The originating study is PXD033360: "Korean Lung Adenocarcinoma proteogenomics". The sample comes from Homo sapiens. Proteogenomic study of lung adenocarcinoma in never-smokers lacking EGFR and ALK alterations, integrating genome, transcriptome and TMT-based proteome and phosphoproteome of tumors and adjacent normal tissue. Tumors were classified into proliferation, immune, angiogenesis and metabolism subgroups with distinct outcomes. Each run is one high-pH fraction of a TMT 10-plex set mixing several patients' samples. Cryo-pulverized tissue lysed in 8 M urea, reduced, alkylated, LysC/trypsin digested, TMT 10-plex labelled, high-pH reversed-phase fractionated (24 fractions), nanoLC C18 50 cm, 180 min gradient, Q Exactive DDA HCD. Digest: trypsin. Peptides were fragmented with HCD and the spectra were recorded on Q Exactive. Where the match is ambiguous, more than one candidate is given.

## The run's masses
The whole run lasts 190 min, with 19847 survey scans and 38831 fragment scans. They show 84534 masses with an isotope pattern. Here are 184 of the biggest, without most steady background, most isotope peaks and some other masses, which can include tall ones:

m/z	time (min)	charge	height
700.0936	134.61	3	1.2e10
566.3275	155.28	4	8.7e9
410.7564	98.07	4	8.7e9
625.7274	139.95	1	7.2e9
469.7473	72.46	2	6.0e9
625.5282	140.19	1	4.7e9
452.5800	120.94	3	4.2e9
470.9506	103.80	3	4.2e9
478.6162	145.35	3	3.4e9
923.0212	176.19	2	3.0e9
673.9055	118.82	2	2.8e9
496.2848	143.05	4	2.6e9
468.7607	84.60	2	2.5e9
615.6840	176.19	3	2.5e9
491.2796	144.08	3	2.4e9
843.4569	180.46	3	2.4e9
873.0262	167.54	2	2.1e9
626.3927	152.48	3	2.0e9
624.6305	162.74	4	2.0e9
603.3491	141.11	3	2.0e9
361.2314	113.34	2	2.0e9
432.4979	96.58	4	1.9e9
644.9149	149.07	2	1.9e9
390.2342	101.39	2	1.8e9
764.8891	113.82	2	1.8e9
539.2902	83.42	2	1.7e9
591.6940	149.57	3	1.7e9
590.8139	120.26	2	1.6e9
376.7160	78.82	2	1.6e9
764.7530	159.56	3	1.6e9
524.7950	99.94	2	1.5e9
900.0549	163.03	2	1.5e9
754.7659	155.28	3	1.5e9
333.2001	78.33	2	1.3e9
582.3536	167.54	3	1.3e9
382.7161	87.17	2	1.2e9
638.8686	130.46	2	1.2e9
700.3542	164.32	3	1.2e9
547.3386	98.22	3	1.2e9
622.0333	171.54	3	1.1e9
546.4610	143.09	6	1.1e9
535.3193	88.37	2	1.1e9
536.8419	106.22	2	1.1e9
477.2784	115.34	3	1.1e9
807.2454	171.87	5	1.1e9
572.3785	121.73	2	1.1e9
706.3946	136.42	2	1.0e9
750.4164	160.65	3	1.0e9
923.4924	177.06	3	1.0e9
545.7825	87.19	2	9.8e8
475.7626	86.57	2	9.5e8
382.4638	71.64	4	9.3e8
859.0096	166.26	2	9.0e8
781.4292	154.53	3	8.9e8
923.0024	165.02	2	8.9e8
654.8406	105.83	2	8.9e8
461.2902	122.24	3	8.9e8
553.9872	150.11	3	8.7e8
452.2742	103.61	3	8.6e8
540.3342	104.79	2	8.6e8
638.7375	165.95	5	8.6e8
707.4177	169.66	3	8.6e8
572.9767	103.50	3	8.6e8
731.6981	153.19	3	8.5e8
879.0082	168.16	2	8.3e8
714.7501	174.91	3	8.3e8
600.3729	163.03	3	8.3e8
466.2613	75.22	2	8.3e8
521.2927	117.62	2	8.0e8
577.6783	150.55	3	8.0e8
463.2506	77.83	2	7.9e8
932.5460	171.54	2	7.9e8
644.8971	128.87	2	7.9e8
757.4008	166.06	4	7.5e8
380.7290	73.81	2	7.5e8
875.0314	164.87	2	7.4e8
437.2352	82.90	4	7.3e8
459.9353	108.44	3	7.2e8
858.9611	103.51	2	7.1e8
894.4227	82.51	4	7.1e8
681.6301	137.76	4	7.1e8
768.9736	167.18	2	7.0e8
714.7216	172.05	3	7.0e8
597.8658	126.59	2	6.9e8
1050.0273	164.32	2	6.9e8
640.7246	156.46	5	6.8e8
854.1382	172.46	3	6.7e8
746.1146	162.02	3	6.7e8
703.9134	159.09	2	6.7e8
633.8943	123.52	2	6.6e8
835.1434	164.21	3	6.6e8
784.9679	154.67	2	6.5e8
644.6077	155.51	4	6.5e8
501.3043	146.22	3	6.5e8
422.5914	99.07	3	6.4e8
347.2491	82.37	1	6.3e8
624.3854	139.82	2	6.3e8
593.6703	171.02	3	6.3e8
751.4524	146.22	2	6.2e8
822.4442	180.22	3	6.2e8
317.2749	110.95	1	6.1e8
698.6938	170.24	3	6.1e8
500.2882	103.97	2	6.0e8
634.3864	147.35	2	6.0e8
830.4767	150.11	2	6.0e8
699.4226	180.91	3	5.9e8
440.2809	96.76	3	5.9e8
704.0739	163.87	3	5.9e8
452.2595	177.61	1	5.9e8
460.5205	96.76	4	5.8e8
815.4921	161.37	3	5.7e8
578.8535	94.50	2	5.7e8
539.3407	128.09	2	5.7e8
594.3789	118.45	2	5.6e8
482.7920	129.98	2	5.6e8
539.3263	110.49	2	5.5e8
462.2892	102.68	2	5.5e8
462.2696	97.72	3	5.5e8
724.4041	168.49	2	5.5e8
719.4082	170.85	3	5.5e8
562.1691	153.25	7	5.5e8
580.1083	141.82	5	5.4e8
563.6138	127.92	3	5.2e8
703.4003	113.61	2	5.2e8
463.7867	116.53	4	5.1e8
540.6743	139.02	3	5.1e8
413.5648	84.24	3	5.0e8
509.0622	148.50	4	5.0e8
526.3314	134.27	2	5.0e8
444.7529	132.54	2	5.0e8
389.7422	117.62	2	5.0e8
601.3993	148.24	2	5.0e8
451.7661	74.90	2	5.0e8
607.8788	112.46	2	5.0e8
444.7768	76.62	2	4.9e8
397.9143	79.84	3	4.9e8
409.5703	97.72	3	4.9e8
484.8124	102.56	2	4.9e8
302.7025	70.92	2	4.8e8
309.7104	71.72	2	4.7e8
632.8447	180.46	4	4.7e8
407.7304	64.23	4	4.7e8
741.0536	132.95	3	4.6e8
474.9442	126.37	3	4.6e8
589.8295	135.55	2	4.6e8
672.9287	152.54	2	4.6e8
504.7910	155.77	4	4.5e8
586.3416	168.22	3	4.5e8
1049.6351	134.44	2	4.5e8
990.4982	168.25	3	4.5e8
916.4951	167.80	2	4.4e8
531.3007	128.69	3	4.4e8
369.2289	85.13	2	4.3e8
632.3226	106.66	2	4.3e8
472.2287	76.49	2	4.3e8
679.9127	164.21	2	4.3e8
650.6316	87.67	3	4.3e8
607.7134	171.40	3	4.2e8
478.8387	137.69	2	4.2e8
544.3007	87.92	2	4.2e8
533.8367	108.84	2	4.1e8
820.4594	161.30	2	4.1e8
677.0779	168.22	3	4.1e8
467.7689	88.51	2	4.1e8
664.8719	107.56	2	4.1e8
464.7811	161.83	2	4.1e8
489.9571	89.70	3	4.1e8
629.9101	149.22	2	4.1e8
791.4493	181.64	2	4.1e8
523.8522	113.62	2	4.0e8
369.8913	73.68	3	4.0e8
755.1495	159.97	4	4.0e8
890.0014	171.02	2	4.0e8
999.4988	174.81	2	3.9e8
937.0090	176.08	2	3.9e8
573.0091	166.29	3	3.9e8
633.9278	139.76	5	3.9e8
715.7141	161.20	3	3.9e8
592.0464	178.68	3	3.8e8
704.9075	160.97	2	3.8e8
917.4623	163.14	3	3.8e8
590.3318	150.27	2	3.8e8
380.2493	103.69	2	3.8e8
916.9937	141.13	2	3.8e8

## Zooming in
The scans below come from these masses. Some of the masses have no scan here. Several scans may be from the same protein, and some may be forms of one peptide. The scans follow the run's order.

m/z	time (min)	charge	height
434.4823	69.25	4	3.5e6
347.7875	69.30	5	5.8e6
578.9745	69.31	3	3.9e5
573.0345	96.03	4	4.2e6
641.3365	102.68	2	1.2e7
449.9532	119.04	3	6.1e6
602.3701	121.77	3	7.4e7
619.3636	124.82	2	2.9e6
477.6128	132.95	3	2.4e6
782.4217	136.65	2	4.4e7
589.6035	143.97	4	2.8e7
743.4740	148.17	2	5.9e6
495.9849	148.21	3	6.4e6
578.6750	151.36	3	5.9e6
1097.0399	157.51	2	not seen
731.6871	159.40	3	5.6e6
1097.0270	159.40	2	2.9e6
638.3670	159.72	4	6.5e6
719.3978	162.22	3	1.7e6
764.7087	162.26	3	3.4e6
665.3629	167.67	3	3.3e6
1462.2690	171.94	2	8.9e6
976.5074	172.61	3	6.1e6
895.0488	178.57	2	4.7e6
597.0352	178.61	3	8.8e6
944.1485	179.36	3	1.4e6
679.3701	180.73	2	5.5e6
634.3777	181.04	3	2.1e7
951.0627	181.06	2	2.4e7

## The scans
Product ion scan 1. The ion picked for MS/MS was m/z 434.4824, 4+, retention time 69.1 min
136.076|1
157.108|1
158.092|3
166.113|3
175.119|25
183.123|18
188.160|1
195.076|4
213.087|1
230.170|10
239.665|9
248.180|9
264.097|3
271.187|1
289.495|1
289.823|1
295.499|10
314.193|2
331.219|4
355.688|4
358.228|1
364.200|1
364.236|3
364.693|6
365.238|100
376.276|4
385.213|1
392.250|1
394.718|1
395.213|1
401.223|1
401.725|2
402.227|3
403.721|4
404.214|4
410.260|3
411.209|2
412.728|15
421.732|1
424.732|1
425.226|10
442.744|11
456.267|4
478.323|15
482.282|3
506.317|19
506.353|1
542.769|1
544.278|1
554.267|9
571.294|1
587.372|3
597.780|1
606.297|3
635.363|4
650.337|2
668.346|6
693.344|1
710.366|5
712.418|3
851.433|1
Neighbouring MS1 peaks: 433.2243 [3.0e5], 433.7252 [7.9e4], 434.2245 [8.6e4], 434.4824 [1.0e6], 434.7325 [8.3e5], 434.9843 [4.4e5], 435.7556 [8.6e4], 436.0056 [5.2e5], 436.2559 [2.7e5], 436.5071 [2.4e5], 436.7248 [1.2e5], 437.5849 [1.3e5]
Hits:
- (tmt)-YIETDPANRDRR, probability 90%
Assigned peaks: y1 = 175.119, y2 = 331.219, y2^2 = 166.113, y7^2 = 442.744, y7^3 = 295.499, b2 = 506.317, b3 = 635.363, b5 = 851.433, y1-H2O = 157.108, y1-NH3 = 158.092, y2-NH3 = 314.193, y6-H2O^2 = 385.213, y10-H2O^2 = 606.297, a1 = 365.238, a2 = 478.323, int DP = 213.087, int PANRD = 554.267, int PANRDR = 710.366, imm(Y) = 136.076, cleaved tag = 230.170

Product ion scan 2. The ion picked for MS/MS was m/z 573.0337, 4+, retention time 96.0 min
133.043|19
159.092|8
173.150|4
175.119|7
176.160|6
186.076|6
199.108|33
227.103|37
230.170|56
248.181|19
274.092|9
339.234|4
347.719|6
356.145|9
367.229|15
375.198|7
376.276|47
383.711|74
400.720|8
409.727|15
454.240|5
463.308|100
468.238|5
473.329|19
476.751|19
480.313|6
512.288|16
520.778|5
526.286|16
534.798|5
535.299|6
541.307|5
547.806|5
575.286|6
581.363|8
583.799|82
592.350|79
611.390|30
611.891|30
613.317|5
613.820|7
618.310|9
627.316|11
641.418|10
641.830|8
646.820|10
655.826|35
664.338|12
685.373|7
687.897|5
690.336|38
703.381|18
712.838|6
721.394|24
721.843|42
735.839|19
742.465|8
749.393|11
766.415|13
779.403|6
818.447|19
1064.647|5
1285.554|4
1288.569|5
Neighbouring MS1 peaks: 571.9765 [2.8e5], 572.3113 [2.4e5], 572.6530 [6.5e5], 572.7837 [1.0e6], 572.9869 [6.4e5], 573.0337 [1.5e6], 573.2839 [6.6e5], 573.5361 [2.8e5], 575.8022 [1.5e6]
Hits:
- (tmt)-HRQDWVDSGC(cam)PEESK(tmt) selected as M+1, probability 99%
Assigned peaks: y1 = 376.276, y2 = 463.308, y3 = 592.350, y4 = 721.394, y5 = 818.447, y5^2 = 409.727, b1 = 367.229, b4 = 766.415, b4^2 = 383.711, b5^2 = 476.751, b6^2 = 526.286, b7^2 = 583.799, b8^2 = 627.316, b9^2 = 655.826, b10^2 = 735.839, y4-H2O = 703.381, y5-H2O^2 = 400.720, b4-NH3 = 749.393, b4-NH3^2 = 375.198, b5-NH3^2 = 468.238, b7-NH3^2 = 575.286, b8-H2O^2 = 618.310, b9-H2O^2 = 646.820, a1 = 339.234, int PE-CO = 199.108, int PE = 227.103, int PEE = 356.145, imm(C(cam)) = 133.043, imm(W) = 159.092, cleaved tag = 230.170

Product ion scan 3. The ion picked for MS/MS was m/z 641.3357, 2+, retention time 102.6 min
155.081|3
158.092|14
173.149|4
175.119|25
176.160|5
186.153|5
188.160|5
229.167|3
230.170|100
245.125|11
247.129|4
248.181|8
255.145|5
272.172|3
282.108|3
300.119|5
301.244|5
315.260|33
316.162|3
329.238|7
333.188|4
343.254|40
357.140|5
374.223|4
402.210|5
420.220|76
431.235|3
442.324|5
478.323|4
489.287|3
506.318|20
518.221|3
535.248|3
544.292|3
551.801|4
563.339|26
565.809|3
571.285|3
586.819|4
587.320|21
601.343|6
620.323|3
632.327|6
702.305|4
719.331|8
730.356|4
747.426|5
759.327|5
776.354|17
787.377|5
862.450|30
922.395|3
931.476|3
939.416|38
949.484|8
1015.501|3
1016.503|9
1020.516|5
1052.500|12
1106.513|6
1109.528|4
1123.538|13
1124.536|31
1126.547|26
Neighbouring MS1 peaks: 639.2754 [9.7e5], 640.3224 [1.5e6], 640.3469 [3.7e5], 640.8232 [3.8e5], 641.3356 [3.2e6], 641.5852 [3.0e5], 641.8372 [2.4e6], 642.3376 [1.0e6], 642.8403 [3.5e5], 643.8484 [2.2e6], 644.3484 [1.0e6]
Hits:
- (tmt)-IYGPSDSASR, probability 99%
Assigned peaks: y1 = 175.119, y3 = 333.188, y4 = 420.220, y5 = 535.248, y7 = 719.331, y8 = 776.354, y9 = 939.416, b1 = 343.254, b2 = 506.318, b3 = 563.339, b5 = 747.426, b6 = 862.450, b7 = 949.484, b8 = 1020.516, y1-NH3 = 158.092, y2-NH3 = 245.125, y3-NH3 = 316.162, y4-H2O = 402.210, y5-NH3 = 518.221, y7-NH3 = 702.305, y8-NH3 = 759.327, y9-NH3 = 922.395, b7-H2O = 931.476, a1 = 315.260, a2 = 478.323, p-H2O^2 = 632.327, int GP = 155.081, int PSD-H2O = 282.108, int PSD = 300.119, int GPSD = 357.140, cleaved tag = 230.170

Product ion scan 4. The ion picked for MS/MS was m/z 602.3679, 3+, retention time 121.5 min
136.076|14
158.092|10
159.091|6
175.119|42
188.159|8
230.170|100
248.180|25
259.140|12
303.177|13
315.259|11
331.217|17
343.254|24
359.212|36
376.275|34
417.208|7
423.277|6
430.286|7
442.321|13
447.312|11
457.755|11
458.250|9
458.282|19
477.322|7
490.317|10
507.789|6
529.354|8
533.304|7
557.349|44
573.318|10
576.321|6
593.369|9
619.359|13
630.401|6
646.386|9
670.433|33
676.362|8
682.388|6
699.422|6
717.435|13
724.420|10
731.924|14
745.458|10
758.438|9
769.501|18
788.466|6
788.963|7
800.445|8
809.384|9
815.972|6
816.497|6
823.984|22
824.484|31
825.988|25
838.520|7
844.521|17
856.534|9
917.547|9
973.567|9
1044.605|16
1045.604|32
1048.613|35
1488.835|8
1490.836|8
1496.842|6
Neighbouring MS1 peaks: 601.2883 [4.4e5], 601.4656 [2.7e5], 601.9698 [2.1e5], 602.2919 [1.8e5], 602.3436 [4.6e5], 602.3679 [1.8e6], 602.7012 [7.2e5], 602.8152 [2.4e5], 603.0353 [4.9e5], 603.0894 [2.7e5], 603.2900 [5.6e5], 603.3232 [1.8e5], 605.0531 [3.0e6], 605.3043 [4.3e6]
Hits:
- (tmt)-LVSTSVTIRENK(tmt), probability 99%
Assigned peaks: y1 = 376.275, y2 = 490.317, y3 = 619.359, y10^2 = 682.388, y11^2 = 731.924, b1 = 343.254, b2 = 442.321, b3 = 529.354, b4 = 630.401, b5 = 717.435, b6 = 816.497, b7 = 917.547, y4-NH3 = 758.438, b5-H2O = 699.422, a1 = 315.259, cleaved tag = 230.170
Likely co-fragmented peptide: (tmt)-EVVIVSATR [z=2] - y1 = 175.119, b2 = 458.282, y5 = 533.304, b3 = 557.349, y6 = 646.386, b4 = 670.433, y7 = 745.458, b5 = 769.501, y8 = 844.521, b6 = 856.534

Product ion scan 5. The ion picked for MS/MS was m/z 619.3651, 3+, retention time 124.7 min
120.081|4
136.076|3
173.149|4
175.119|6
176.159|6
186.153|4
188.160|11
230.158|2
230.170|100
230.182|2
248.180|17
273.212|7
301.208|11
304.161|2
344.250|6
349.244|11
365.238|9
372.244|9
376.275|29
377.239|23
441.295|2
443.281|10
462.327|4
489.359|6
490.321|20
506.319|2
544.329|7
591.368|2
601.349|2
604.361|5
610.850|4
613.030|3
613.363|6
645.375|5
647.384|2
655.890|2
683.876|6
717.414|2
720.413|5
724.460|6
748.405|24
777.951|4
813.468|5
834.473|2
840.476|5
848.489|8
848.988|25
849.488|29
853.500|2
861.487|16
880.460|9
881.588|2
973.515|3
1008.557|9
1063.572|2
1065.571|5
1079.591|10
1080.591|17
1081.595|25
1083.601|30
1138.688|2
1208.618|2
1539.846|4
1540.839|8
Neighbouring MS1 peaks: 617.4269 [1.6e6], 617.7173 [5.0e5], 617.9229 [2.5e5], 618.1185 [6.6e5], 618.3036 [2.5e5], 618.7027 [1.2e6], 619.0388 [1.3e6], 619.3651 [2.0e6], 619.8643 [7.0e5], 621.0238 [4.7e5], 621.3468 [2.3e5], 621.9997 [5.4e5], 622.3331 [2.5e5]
Hits: no reliable match

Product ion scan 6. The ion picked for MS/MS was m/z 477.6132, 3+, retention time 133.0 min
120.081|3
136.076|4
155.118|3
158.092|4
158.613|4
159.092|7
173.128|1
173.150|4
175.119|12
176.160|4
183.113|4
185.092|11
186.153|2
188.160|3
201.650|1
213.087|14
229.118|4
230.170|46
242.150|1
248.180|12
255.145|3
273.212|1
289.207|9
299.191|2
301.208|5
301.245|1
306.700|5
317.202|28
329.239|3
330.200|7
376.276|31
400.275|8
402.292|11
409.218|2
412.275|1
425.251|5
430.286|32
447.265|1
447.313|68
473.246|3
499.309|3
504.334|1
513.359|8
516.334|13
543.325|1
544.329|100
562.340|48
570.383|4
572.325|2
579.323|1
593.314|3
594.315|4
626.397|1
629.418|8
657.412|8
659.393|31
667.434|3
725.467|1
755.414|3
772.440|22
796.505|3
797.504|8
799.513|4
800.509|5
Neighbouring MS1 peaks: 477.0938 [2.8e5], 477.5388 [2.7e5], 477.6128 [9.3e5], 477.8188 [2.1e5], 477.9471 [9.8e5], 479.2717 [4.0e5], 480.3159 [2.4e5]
Hits:
- (tmt)-SLNIDPDAK(tmt), probability 99%
Assigned peaks: y1 = 376.276, y2 = 447.313, y3 = 562.340, y4 = 659.393, y4^2 = 330.200, b1 = 317.202, b2 = 430.286, b3 = 544.329, b4 = 657.412, b5 = 772.440, b2-H2O = 412.275, b5-NH3 = 755.414, a1 = 289.207, a2 = 402.292, a3 = 516.334, a4 = 629.418, int DP-CO = 185.092, int DP = 213.087, int ID = 229.118, cleaved tag = 230.170

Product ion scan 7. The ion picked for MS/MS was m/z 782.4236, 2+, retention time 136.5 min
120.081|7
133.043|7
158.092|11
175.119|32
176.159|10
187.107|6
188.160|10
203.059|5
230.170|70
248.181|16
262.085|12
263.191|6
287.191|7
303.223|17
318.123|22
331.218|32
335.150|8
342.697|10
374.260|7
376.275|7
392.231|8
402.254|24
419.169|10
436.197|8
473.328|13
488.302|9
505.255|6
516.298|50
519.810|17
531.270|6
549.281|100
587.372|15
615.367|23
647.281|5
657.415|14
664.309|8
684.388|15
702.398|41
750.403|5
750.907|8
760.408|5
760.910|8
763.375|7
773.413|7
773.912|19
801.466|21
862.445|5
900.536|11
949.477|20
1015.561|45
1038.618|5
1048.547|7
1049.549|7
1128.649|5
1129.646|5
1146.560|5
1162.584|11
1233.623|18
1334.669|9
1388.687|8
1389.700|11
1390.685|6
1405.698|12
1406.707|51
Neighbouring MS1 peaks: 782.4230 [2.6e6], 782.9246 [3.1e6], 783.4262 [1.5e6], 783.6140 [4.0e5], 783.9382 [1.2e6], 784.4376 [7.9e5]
Hits: no peptide assigned

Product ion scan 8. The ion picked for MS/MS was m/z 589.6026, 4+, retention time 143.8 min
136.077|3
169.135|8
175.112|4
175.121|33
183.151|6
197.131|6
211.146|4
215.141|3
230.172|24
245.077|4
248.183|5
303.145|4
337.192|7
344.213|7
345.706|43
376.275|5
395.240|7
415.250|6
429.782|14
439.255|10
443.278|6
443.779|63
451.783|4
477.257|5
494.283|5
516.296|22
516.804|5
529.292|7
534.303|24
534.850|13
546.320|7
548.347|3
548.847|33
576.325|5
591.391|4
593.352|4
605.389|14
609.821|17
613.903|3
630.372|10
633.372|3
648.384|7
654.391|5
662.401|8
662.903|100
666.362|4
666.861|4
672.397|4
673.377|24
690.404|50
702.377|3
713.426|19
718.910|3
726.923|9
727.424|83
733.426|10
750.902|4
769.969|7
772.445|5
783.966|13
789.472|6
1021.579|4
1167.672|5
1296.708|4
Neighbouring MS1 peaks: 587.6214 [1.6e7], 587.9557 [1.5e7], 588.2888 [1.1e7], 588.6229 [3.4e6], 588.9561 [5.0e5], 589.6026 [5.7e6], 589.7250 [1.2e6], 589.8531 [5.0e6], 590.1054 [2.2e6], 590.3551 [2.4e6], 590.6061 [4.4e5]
Hits:
- (tmt)-NANK(tmt)PLLDEIVPVYRR, probability 99%
Assigned peaks: y1 = 175.121, y3 = 494.283, y4 = 593.352, y5 = 690.404, y5^2 = 345.706, y6 = 789.472, y6^2 = 395.240, y7^2 = 451.783, b1 = 344.213, b2 = 415.250, b3 = 529.292, b4^2 = 443.779, b6^2 = 548.847, b7^2 = 605.389, b8^2 = 662.903, b9^2 = 727.424, b10^2 = 783.966, y3-NH3 = 477.257, y4-NH3 = 576.325, y5-NH3 = 673.377, y5-NH3^2 = 337.192, y6-NH3 = 772.445, b8-NH3^2 = 654.391, b9-NH3^2 = 718.910, int PL-CO = 183.151, int PL = 211.146, int DE = 245.077, int PLLD = 439.255, int PVYR = 516.296, imm(Y) = 136.077, cleaved tag = 230.172

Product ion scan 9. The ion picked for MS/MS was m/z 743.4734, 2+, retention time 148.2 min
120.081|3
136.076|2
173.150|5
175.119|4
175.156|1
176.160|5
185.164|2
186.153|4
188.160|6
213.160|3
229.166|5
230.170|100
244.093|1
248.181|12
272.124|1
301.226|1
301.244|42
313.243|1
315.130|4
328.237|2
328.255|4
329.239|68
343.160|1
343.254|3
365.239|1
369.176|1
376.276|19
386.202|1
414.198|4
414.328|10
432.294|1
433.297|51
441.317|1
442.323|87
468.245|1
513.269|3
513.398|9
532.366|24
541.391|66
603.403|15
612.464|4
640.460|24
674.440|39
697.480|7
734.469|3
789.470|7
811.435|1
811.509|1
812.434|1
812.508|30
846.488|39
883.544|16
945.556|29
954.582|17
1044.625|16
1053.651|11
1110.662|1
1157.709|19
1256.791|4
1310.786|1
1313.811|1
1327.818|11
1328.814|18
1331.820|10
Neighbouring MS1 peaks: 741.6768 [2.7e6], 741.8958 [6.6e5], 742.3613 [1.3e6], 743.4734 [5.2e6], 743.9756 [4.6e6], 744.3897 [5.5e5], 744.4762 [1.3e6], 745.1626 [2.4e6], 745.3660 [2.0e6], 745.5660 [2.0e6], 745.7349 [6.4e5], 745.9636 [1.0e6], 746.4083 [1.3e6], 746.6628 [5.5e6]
Hits:
- (tmt)-VLVVGDAAVGK(tmt), probability 99%
Assigned peaks: y1 = 376.276, y2 = 433.297, y3 = 532.366, y4 = 603.403, y5 = 674.440, y6 = 789.470, y7 = 846.488, y8 = 945.556, y9 = 1044.625, y10 = 1157.709, b1 = 329.239, b2 = 442.323, b3 = 541.391, b4 = 640.460, b5 = 697.480, b6 = 812.508, b7 = 883.544, b8 = 954.582, b9 = 1053.651, b10 = 1110.662, a1 = 301.244, a2 = 414.328, a3 = 513.398, a4 = 612.464, p-H2O^2 = 734.469, int LV-CO = 185.164, int LV = 213.160, int GDA = 244.093, int VGD = 272.124, int GDAA = 315.130, int VGDA = 343.160, cleaved tag = 230.170

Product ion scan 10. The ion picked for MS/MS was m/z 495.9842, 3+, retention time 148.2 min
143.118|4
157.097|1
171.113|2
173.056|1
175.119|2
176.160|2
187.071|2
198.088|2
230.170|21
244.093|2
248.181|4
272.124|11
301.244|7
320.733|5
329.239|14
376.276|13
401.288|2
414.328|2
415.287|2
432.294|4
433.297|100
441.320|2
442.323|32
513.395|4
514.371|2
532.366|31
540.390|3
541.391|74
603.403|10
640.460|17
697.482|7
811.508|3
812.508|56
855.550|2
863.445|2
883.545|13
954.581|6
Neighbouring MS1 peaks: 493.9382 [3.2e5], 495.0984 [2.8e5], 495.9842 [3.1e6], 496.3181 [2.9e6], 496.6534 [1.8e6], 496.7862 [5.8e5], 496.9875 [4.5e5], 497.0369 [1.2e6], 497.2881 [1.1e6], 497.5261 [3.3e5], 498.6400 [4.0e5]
The same neutral mass as scan 9, in a different charge state and at about the same time. Recurring here: that scan's b5, b6, b7, b8, y1, y2, y3 and y4.
Hits:
- (tmt)-VLVVGDAAVGK(tmt), probability 99%
Assigned peaks: y1 = 376.276, y2 = 433.297, y3 = 532.366, y4 = 603.403, b1 = 329.239, b2 = 442.323, b3 = 541.391, b4 = 640.460, b5 = 697.482, b6 = 812.508, b7 = 883.545, b8 = 954.581, y2-H2O = 415.287, a1 = 301.244, a2 = 414.328, a3 = 513.395, a7 = 855.550, int AV-CO = 143.118, int VG = 157.097, int AV = 171.113, int GD = 173.056, int DA = 187.071, int GDA = 244.093, int VGD = 272.124, cleaved tag = 230.170

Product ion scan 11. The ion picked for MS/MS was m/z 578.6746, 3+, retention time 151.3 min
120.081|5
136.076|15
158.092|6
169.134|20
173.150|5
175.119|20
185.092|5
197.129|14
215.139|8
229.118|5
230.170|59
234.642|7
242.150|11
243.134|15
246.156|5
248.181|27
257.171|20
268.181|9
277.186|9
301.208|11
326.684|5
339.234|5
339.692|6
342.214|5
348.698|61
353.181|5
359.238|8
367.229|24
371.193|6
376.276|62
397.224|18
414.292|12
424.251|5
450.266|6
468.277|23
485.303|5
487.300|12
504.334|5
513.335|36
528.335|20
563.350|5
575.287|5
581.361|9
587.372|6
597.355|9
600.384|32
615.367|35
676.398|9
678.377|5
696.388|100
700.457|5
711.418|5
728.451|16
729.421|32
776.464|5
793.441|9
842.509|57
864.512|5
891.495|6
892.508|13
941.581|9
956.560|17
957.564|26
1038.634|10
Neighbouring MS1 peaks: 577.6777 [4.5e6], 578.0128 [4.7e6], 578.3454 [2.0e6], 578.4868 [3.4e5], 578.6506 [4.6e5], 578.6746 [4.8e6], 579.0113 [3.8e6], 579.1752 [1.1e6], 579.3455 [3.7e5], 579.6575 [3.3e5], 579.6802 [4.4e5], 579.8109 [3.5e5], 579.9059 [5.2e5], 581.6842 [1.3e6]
Hits:
- (tmt)-HTLDPVLELQLAR, probability 99%
Assigned peaks: y1 = 175.119, y2 = 246.156, y3 = 359.238, y4 = 487.300, y5 = 600.384, y6 = 729.421, y7 = 842.509, y8 = 941.581, y9 = 1038.634, b1 = 367.229, b2 = 468.277, b2^2 = 234.642, b3 = 581.361, b4 = 696.388, b4^2 = 348.698, b5 = 793.441, b5^2 = 397.224, b6 = 892.508, y1-NH3 = 158.092, y3-NH3 = 342.214, y6-H2O = 711.418, b2-H2O = 450.266, b3-H2O = 563.350, b4-H2O = 678.377, b4-H2O^2 = 339.692, a1 = 339.234, a6 = 864.512, int PV-CO = 169.134, int PV = 197.129, int TL = 215.139, int LD = 229.118, int LQ = 242.150, int LE = 243.134, int ELQ-H2O = 353.181, int ELQ = 371.193, cleaved tag = 230.170

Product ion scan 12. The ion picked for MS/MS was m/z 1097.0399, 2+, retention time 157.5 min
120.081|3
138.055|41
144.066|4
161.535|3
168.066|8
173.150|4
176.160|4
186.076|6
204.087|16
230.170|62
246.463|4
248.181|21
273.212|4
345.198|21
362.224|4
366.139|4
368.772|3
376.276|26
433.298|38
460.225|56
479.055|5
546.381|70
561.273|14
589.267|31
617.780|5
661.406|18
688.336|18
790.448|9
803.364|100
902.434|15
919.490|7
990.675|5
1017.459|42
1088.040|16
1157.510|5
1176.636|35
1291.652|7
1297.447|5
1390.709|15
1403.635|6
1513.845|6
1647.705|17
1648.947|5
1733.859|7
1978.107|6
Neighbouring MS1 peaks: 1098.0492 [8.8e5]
Hits:
- (tmt)-DDEVDVDGTVEEDLGK(tmt), probability 99%
Assigned peaks: y1 = 376.276, y2 = 433.298, y3 = 546.381, y4 = 661.406, y5 = 790.448, y6 = 919.490, y9 = 1176.636, y10 = 1291.652, y11 = 1390.709, y14 = 1733.859, b1 = 345.198, b2 = 460.225, b3 = 589.267, b4 = 688.336, b5 = 803.364, b6 = 902.434, b7 = 1017.459, b11 = 1403.635, b13 = 1647.705, b9-H2O = 1157.510, a3 = 561.273, p-H2O^2 = 1088.040, cleaved tag = 230.170

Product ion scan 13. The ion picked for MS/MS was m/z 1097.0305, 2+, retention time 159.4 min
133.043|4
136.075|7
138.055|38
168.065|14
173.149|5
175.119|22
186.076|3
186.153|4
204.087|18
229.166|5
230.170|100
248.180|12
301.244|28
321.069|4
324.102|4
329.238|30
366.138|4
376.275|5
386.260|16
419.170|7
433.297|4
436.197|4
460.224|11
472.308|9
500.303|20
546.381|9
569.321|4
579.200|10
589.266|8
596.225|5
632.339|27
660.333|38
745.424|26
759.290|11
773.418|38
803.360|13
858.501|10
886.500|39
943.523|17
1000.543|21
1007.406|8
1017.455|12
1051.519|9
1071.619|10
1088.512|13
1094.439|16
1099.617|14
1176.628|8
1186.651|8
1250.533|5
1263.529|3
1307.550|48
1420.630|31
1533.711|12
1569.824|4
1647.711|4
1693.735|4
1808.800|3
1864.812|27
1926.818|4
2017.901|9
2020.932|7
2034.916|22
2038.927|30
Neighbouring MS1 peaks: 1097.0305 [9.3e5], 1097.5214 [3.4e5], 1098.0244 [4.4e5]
Hits:
- (tmt)-VGNC(cam)LIGGVSFTYC(cam)C(cam)TR, probability 99%
Assigned peaks: y1 = 175.119, y3 = 436.197, y4 = 596.225, y5 = 759.290, y7 = 1007.406, y8 = 1094.439, y10 = 1250.533, y11 = 1307.550, y12 = 1420.630, y13 = 1533.711, y14 = 1693.735, y16 = 1864.812, b1 = 329.238, b2 = 386.260, b3 = 500.303, b4 = 660.333, b5 = 773.418, b6 = 886.500, b7 = 943.523, b8 = 1000.543, b9 = 1099.617, b10 = 1186.651, y3-NH3 = 419.170, y4-NH3 = 579.200, a1 = 301.244, a3 = 472.308, a4 = 632.339, a5 = 745.424, a6 = 858.501, a9 = 1071.619, p-NH3^2 = 1088.512, int C(cam)C(cam) = 321.069, int YC(cam) = 324.102, imm(C(cam)) = 133.043, imm(Y) = 136.075, cleaved tag = 230.170

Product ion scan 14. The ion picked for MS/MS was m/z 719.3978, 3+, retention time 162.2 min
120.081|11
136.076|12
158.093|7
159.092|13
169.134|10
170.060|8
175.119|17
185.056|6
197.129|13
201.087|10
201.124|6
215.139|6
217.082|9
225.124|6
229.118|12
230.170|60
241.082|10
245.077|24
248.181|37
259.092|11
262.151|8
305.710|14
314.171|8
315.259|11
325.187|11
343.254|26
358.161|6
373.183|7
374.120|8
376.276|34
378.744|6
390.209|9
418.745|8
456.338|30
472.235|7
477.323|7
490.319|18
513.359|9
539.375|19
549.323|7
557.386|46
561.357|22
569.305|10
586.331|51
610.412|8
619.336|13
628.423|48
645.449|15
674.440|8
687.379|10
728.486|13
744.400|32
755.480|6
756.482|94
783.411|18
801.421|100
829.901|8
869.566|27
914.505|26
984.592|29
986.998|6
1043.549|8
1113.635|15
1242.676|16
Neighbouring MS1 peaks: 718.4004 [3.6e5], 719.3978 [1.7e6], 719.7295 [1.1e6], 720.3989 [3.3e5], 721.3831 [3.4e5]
Hits:
- (tmt)-ILTAQLDEELGGTPVQSR, probability 99%
Assigned peaks: y1 = 175.119, y2 = 262.151, y3 = 390.209, y5 = 586.331, y6 = 687.379, y7 = 744.400, y8 = 801.421, y9 = 914.505, y10 = 1043.549, b1 = 343.254, b2 = 456.338, b3 = 557.386, b4 = 628.423, b5 = 756.482, b6 = 869.566, b7 = 984.592, b8 = 1113.635, b9 = 1242.676, y1-NH3 = 158.093, y3-NH3 = 373.183, y5-NH3 = 569.305, y8-H2O = 783.411, b3-H2O = 539.375, b4-H2O = 610.412, a1 = 315.259, a5 = 728.486, int PV-CO = 169.134, int PV = 197.129, int LD-CO = 201.124, int LT = 215.139, int DE-CO = 217.082, int LD = 229.118, int EE-H2O = 241.082, int DE = 245.077, int EE = 259.092, int PVQ = 325.187, int LDE = 358.161, int DEE = 374.120, cleaved tag = 230.170

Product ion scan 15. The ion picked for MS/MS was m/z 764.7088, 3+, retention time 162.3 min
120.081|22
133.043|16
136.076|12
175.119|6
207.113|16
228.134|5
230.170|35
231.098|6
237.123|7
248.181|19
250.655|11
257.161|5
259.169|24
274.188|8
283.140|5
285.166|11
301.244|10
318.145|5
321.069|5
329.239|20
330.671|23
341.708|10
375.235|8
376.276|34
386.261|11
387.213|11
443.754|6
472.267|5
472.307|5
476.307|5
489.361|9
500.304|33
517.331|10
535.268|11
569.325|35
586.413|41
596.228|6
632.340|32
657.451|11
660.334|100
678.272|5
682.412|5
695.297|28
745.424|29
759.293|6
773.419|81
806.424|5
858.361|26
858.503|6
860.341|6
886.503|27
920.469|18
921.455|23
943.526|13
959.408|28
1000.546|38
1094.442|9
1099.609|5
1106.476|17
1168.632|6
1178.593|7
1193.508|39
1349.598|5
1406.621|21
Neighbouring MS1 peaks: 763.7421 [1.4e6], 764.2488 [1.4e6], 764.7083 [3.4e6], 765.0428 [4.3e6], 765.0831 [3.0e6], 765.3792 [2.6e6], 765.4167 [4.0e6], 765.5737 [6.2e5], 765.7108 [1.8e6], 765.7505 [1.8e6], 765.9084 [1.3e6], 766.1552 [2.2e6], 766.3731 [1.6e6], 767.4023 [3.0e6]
Compared with scan 13, the neutral mass is about 99.06 Da heavier. Shared peaks include scan 13's b2, b3, b4, b5, b6, b7, b8 and b9. Moved by the same mass: that scan's y3 to 535.268 (y4 here), y4 to 695.297 (y5 here), y5 to 858.361 (y6 here), y7 to 1106.476 (y8 here), y8 to 1193.508 (y9 here).
Hits:
- (tmt)-VGNC(cam)LIGGVSFTYC(cam)C(cam)TRV, probability 99%
Assigned peaks: y2 = 274.188, y3 = 375.235, y4 = 535.268, y5 = 695.297, y6 = 858.361, y7 = 959.408, y8 = 1106.476, y9 = 1193.508, y11 = 1349.598, y12 = 1406.621, b1 = 329.239, b2 = 386.261, b3 = 500.304, b4 = 660.334, b5 = 773.419, b6 = 886.503, b7 = 943.526, b8 = 1000.546, b9 = 1099.609, y2-NH3 = 257.161, y5-NH3 = 678.272, b10-H2O = 1168.632, a1 = 301.244, a3 = 472.307, a4 = 632.340, a5 = 745.424, a6 = 858.503, int IGG = 228.134, int C(cam)C(cam) = 321.069, imm(F) = 120.081, imm(C(cam)) = 133.043, imm(Y) = 136.076, cleaved tag = 230.170

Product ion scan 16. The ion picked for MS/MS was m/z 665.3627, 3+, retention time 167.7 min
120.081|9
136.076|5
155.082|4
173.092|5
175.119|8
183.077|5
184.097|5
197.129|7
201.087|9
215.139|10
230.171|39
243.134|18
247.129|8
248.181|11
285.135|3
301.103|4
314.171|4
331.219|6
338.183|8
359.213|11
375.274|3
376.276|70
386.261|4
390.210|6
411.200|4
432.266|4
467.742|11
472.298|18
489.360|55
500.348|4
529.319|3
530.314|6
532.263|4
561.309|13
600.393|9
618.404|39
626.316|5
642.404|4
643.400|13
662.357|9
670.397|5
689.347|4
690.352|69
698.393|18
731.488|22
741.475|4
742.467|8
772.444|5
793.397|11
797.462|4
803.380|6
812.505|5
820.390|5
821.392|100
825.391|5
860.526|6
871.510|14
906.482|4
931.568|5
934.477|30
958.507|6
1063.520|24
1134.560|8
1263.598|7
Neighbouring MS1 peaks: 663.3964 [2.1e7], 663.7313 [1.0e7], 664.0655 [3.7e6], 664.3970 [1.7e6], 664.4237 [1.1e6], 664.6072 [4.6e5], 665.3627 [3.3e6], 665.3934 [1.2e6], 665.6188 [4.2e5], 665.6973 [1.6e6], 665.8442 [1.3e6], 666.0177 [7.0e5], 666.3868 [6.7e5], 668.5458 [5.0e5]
Hits:
- (tmt)-TTEEMLEAELELK(tmt), probability 99%
Assigned peaks: y1 = 376.276, y2 = 489.360, y3 = 618.404, y4 = 731.488, y5 = 860.526, y6 = 931.568, b1 = 331.219, b2 = 432.266, b3 = 561.309, b4 = 690.352, b5 = 821.392, b6 = 934.477, b7 = 1063.520, b8 = 1134.560, b9 = 1263.598, y3-H2O = 600.393, b5-H2O = 803.380, a4 = 662.357, a5 = 793.397, a6 = 906.482, int EA-CO = 173.092, int EA-H2O = 183.077, int EA = 201.087, int LE-CO = 215.139, int LE = 243.134, int LEA = 314.171, cleaved tag = 230.171

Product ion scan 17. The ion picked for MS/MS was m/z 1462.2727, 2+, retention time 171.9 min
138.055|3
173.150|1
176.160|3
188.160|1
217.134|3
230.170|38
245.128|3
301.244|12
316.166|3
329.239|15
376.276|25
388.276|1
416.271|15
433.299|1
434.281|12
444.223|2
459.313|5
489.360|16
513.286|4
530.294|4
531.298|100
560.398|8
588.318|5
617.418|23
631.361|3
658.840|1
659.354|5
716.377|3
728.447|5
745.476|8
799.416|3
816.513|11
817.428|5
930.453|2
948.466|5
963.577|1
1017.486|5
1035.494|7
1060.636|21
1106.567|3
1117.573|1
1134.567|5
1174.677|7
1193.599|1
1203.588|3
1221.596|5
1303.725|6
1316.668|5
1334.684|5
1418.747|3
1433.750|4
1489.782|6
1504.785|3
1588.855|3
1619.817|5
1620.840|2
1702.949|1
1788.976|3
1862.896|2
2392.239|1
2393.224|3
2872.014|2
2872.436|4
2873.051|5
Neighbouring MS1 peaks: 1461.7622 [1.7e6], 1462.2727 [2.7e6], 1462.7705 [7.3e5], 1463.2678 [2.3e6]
Hits:
- (tmt)-VSN(deam)GAGTMSVSLVADENPFAQGALK(tmt) selected as M+1, probability 90%
Assigned peaks: y1 = 376.276, y2 = 489.360, y3 = 560.398, y4 = 617.418, y5 = 745.476, y6 = 816.513, y7 = 963.577, y8 = 1060.636, y9 = 1174.677, y10 = 1303.725, y11 = 1418.747, y12 = 1489.782, y13 = 1588.855, y15 = 1788.976, y22 = 2392.239, b1 = 329.239, b2 = 416.271, b3 = 531.298, b4 = 588.318, b5 = 659.354, b6 = 716.377, b7 = 817.428, b8 = 948.466, b9 = 1035.494, b10 = 1134.567, b11 = 1221.596, b12 = 1334.684, b13 = 1433.750, b14 = 1504.785, b15 = 1619.817, b17 = 1862.896, y5-NH3 = 728.447, b3-H2O = 513.286, b7-H2O = 799.416, b8-H2O = 930.453, b9-H2O = 1017.486, b11-H2O = 1203.588, b12-H2O = 1316.668, a1 = 301.244, a2 = 388.276, a5 = 631.361, a10 = 1106.567, a11 = 1193.599, int PF-CO = 217.134, int PF = 245.128, int PFA = 316.166, int PFAQ = 444.223, cleaved tag = 230.170, y22 iso1 = 2393.224

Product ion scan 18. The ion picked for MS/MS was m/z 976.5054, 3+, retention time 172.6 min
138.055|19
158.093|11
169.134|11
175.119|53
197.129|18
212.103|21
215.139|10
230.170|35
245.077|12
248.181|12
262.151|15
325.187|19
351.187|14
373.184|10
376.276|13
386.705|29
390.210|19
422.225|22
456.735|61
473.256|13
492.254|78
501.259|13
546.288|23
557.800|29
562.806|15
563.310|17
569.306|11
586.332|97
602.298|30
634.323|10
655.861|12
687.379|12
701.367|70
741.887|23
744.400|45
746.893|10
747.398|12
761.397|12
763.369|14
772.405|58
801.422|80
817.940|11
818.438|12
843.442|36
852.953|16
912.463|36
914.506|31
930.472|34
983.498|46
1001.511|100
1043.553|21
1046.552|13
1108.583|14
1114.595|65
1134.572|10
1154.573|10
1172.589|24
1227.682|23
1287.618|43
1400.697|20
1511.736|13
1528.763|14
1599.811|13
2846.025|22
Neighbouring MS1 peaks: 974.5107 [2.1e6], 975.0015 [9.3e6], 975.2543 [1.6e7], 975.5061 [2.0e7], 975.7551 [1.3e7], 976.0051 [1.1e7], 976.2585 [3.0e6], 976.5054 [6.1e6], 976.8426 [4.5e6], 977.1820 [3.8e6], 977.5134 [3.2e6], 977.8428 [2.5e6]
Relative to scan 14, the neutral mass is about 771.32 Da heavier. The peaks in common include that scan's y2, y3, y5, y6, y7, y8, y9 and y10. Shifted by that mass: scan 14's b1 to 1114.595 (b9 here), b2 to 1227.682 (b10 here).
Hits:
- (tmt)-QDEVAASAILTAQLDEELGGTPVQSR, probability 99%
Assigned peaks: y1 = 175.119, y2 = 262.151, y3 = 390.210, y5 = 586.332, y6 = 687.379, y7 = 744.400, y8 = 801.422, y9 = 914.506, y10 = 1043.553, y11 = 1172.589, y12 = 1287.618, y13 = 1400.697, y14 = 1528.763, y15 = 1599.811, b2 = 473.256, b3 = 602.298, b4 = 701.367, b5 = 772.405, b6 = 843.442, b7 = 930.472, b8 = 1001.511, b9 = 1114.595, b10 = 1227.682, y1-NH3 = 158.093, y3-NH3 = 373.184, y5-NH3 = 569.306, y11-H2O = 1154.573, y14-NH3 = 1511.736, b7-H2O = 912.463, b8-H2O = 983.498, int PV-CO = 169.134, int PV = 197.129, int LT = 215.139, int DE = 245.077, int PVQ = 325.187, cleaved tag = 230.170

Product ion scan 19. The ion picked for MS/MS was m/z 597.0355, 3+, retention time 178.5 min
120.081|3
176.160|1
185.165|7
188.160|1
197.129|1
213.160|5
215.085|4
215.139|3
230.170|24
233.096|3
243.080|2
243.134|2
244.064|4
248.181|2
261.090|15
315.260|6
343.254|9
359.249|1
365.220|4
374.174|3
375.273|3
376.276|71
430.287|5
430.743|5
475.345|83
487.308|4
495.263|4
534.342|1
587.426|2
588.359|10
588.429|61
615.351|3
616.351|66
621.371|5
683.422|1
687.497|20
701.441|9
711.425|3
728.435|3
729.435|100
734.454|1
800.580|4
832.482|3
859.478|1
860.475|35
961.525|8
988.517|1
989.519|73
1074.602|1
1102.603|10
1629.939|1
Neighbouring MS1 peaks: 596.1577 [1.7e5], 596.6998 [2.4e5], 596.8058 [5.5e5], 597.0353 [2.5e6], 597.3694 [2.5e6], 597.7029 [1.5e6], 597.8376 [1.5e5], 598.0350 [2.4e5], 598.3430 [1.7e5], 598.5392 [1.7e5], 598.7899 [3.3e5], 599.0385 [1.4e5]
Hits:
- (tmt)-ISGEIMELVLVK(tmt), probability 99%
Assigned peaks: y1 = 376.276, y2 = 475.345, y3 = 588.429, y4 = 687.497, y5 = 800.580, b1 = 343.254, b2 = 430.287, b3 = 487.308, b4 = 616.351, b5 = 729.435, b6 = 860.475, b7 = 989.519, b8 = 1102.603, y1-NH3 = 359.249, b5-H2O = 711.425, a1 = 315.260, a4 = 588.359, a5 = 701.441, a6 = 832.482, a7 = 961.525, a8 = 1074.602, int LV-CO = 185.165, int LV = 213.160, int EI-CO = 215.139, int ME-CO = 233.096, int ME-H2O = 243.080, int EI = 243.134, int ME = 261.090, int EIM = 374.174, cleaved tag = 230.170

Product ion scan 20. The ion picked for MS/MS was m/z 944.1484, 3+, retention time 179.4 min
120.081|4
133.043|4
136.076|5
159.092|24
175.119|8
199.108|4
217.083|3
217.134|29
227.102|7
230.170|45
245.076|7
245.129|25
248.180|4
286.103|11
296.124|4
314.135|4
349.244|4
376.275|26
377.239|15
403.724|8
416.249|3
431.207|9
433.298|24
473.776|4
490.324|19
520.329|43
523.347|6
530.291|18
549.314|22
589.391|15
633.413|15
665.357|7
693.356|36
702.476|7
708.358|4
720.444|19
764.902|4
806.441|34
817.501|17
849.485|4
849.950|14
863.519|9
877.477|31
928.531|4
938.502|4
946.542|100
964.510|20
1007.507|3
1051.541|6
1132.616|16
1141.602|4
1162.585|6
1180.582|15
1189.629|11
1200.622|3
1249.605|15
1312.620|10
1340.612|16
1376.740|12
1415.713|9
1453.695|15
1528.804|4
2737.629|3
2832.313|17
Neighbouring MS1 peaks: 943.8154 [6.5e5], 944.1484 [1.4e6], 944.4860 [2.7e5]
Hits:
- (tmt)-WNYIASSEC(cam)LPFWPESLSGK(tmt) selected as M+1, probability 99%
Assigned peaks: y1 = 376.275, y2 = 433.298, y3 = 520.329, y4 = 633.413, y5 = 720.444, y6 = 849.485, y7 = 946.542, y7^2 = 473.776, y8 = 1132.616, y10 = 1376.740, b1 = 416.249, b2 = 530.291, b3 = 693.356, b4 = 806.441, b5 = 877.477, b6 = 964.510, b7 = 1051.541, b8 = 1180.582, b9 = 1340.612, b10 = 1453.695, y7-H2O = 928.531, a3 = 665.357, a9 = 1312.620, int PE-CO = 199.108, int SE = 217.083, int PF-CO = 217.134, int PE = 227.102, int PF = 245.129, int PES-H2O = 296.124, int PES = 314.135, int PFW = 431.207, imm(F) = 120.081, imm(C(cam)) = 133.043, imm(Y) = 136.076, imm(W) = 159.092, cleaved tag = 230.170

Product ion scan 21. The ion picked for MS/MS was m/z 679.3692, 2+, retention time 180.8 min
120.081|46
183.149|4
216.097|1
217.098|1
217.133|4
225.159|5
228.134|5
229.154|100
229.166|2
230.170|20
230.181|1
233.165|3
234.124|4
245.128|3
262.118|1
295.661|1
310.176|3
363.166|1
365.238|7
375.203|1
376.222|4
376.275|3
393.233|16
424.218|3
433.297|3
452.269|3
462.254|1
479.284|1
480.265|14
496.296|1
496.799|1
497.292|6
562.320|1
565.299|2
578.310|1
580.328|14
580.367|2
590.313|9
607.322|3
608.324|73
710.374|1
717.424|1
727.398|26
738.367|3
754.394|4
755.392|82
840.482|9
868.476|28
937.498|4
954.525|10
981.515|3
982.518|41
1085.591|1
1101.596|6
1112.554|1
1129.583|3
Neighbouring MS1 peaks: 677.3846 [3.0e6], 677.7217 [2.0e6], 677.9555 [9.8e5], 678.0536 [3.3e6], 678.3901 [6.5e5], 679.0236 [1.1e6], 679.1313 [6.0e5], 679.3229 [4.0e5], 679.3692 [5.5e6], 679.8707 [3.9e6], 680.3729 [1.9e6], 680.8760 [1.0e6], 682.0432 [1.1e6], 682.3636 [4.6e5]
Hits:
- (tmt)-YSQFINFPI, probability 99%
Assigned peaks: y2 = 229.154, y3 = 376.222, b1 = 393.233, b2 = 480.265, b3 = 608.324, b4 = 755.392, b5 = 868.476, b6 = 982.518, b7 = 1129.583, b2-H2O = 462.254, b3-H2O = 590.313, b4-NH3 = 738.367, b7-NH3 = 1112.554, a1 = 365.238, a2 = 452.269, a3 = 580.328, a4 = 727.398, a5 = 840.482, a6 = 954.525, a7 = 1101.596, int SQ = 216.097, int FP-CO = 217.133, int IN = 228.134, int NF-CO = 234.124, int FP = 245.128, int NF = 262.118, int SQF = 363.166, int FIN = 375.203, imm(F) = 120.081, cleaved tag = 230.170

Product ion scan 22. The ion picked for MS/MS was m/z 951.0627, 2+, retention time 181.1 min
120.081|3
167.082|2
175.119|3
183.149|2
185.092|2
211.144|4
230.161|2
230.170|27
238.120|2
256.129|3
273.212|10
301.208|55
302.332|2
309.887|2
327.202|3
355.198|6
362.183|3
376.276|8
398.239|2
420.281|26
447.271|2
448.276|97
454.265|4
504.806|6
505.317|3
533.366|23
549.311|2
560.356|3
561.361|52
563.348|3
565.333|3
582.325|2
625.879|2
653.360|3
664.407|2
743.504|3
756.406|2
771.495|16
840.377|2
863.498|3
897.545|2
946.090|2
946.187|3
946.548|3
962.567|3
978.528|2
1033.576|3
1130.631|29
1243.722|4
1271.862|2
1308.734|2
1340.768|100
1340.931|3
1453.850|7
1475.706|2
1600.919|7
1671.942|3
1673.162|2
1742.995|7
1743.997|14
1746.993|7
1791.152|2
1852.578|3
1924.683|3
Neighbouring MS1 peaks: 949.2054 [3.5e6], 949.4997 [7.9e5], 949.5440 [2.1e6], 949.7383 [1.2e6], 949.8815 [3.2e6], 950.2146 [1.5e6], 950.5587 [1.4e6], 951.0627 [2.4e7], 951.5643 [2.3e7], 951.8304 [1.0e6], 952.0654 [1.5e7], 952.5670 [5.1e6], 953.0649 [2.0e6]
Hits:
- (tmt)-AFIPLPSAVVQAVFGR, probability 99%
Assigned peaks: y1 = 175.119, y5 = 549.311, y9 = 946.548, y10 = 1033.576, y11 = 1130.631, y12 = 1243.722, y13 = 1340.768, y14 = 1453.850, y15 = 1600.919, b1 = 301.208, b2 = 448.276, b3 = 561.361, b5 = 771.495, y3-NH3 = 362.183, a1 = 273.212, a2 = 420.281, a3 = 533.366, a5 = 743.504, int PS-H2O = 167.082, int IP-CO = 183.149, int PS = 185.092, int IP = 211.144, int PSA-H2O = 238.120, int PSA = 256.129, int VVQ = 327.202, int PSAV = 355.198, int AVVQ = 398.239, int PSAVV = 454.265, int PLPSAV = 565.333, int PSAVVQ = 582.325, imm(F) = 120.081, cleaved tag = 230.170

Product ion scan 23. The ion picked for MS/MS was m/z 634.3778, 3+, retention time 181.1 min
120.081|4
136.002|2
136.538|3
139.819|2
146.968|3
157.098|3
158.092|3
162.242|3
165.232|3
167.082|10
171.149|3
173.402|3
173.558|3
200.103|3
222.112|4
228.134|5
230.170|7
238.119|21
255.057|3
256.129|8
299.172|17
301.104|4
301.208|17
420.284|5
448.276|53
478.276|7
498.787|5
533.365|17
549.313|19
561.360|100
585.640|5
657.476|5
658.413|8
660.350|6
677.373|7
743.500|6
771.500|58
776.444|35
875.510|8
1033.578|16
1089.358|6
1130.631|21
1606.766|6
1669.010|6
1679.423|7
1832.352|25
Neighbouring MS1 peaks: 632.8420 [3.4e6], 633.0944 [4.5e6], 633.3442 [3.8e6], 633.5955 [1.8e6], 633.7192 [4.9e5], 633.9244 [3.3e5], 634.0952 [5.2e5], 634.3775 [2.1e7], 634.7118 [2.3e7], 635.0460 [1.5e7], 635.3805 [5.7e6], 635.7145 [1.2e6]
The same neutral mass as scan 22, at another charge and at about the same time. Recurring here: scan 22's b1, b2, b3, b5, y5, y10 and y11.
Hits:
- (tmt)-AFIPLPSAVVQAVFGR, probability 99%
Assigned peaks: y4 = 478.276, y5 = 549.313, y6 = 677.373, y7 = 776.444, y8 = 875.510, y10 = 1033.578, y11 = 1130.631, b1 = 301.208, b2 = 448.276, b3 = 561.360, b4 = 658.413, b5 = 771.500, y1-NH3 = 158.092, y6-NH3 = 660.350, a2 = 420.284, a3 = 533.365, a5 = 743.500, int QA = 200.103, int VQ = 228.134, int PSA-H2O = 238.119, int PSA = 256.129, int VQA = 299.172, imm(F) = 120.081, cleaved tag = 230.170

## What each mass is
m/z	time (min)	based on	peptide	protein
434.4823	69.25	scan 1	(tmt)-YIETDPANRDRR	GSN
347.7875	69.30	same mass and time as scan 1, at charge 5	(tmt)-YIETDPANRDRR	GSN
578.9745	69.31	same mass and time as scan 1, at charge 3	(tmt)-YIETDPANRDRR	GSN
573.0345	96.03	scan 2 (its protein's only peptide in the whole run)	(tmt)-HRQDWVDSGC(cam)PEESK(tmt) selected as M+1	PLXDC2 (rests on one peptide)
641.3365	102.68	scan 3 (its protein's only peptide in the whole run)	(tmt)-IYGPSDSASR	PLXDC2 (rests on one peptide)
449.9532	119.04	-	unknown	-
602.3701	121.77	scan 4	(tmt)-LVSTSVTIRENK(tmt)	VPS13C
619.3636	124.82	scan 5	unknown	-
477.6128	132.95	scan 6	(tmt)-SLNIDPDAK(tmt)	HSP90B1
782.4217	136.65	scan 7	unknown	-
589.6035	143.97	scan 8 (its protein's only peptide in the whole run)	(tmt)-NANK(tmt)PLLDEIVPVYRR	ACBD3 (rests on one peptide)
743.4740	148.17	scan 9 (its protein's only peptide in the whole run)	(tmt)-VLVVGDAAVGK(tmt)	RAB29 (rests on one peptide)
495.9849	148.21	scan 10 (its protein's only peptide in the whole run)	(tmt)-VLVVGDAAVGK(tmt)	RAB29 (rests on one peptide)
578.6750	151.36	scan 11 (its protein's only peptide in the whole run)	(tmt)-HTLDPVLELQLAR	VPS13D (rests on one peptide)
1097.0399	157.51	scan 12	(tmt)-DDEVDVDGTVEEDLGK(tmt)	HSP90B1
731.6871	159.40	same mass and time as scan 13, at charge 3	(tmt)-VGNC(cam)LIGGVSFTYC(cam)C(cam)TR	DEFA4
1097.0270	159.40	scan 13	(tmt)-VGNC(cam)LIGGVSFTYC(cam)C(cam)TR	DEFA4
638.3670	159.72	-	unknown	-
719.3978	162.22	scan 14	(tmt)-ILTAQLDEELGGTPVQSR	GSN
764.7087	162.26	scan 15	(tmt)-VGNC(cam)LIGGVSFTYC(cam)C(cam)TRV	DEFA4
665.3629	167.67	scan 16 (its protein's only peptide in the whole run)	(tmt)-TTEEMLEAELELK(tmt)	EIF4G3 (rests on one peptide)
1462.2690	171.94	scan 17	(tmt)-VSN(deam)GAGTMSVSLVADENPFAQGALK(tmt) selected as M+1	GSN
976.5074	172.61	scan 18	(tmt)-QDEVAASAILTAQLDEELGGTPVQSR	GSN
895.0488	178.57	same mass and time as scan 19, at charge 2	(tmt)-ISGEIMELVLVK(tmt)	VPS13C
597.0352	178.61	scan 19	(tmt)-ISGEIMELVLVK(tmt)	VPS13C
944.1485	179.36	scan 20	(tmt)-WNYIASSEC(cam)LPFWPESLSGK(tmt) selected as M+1	VPS13C
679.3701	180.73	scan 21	(tmt)-YSQFINFPI	HSP90B1
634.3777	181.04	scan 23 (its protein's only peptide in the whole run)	(tmt)-AFIPLPSAVVQAVFGR	SDR39U1 (rests on one peptide)
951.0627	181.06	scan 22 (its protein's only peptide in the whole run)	(tmt)-AFIPLPSAVVQAVFGR	SDR39U1 (rests on one peptide)

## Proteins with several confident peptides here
- Scans 1, 14, 17 and 18: 4 peptides of Gelsolin (GSN, P06396). These scans cover residues 303-327, 500-525 and 730-741 of its 782 residues.
- Scans 2 and 3: 2 peptides of Plexin domain-containing protein 2 (PLXDC2, Q6UX71). These scans cover residues 120-129 and 362-376 of its 529 residues.
- Scans 4, 19 and 20: 3 peptides of Intermembrane lipid transfer protein VPS13C (VPS13C, Q709C8). These scans cover residues 536-547, 2706-2717 and 2898-2917 of its 3753 residues.
- Scans 6, 12 and 21: 3 peptides of Endoplasmin (HSP90B1, P14625). These scans cover residues 22-37, 271-279 and 746-754 of its 803 residues.
- Scans 13 and 15: 2 peptides of Defensin alpha 4 (DEFA4, P12838). These scans cover residues 79-96 of its 97 residues.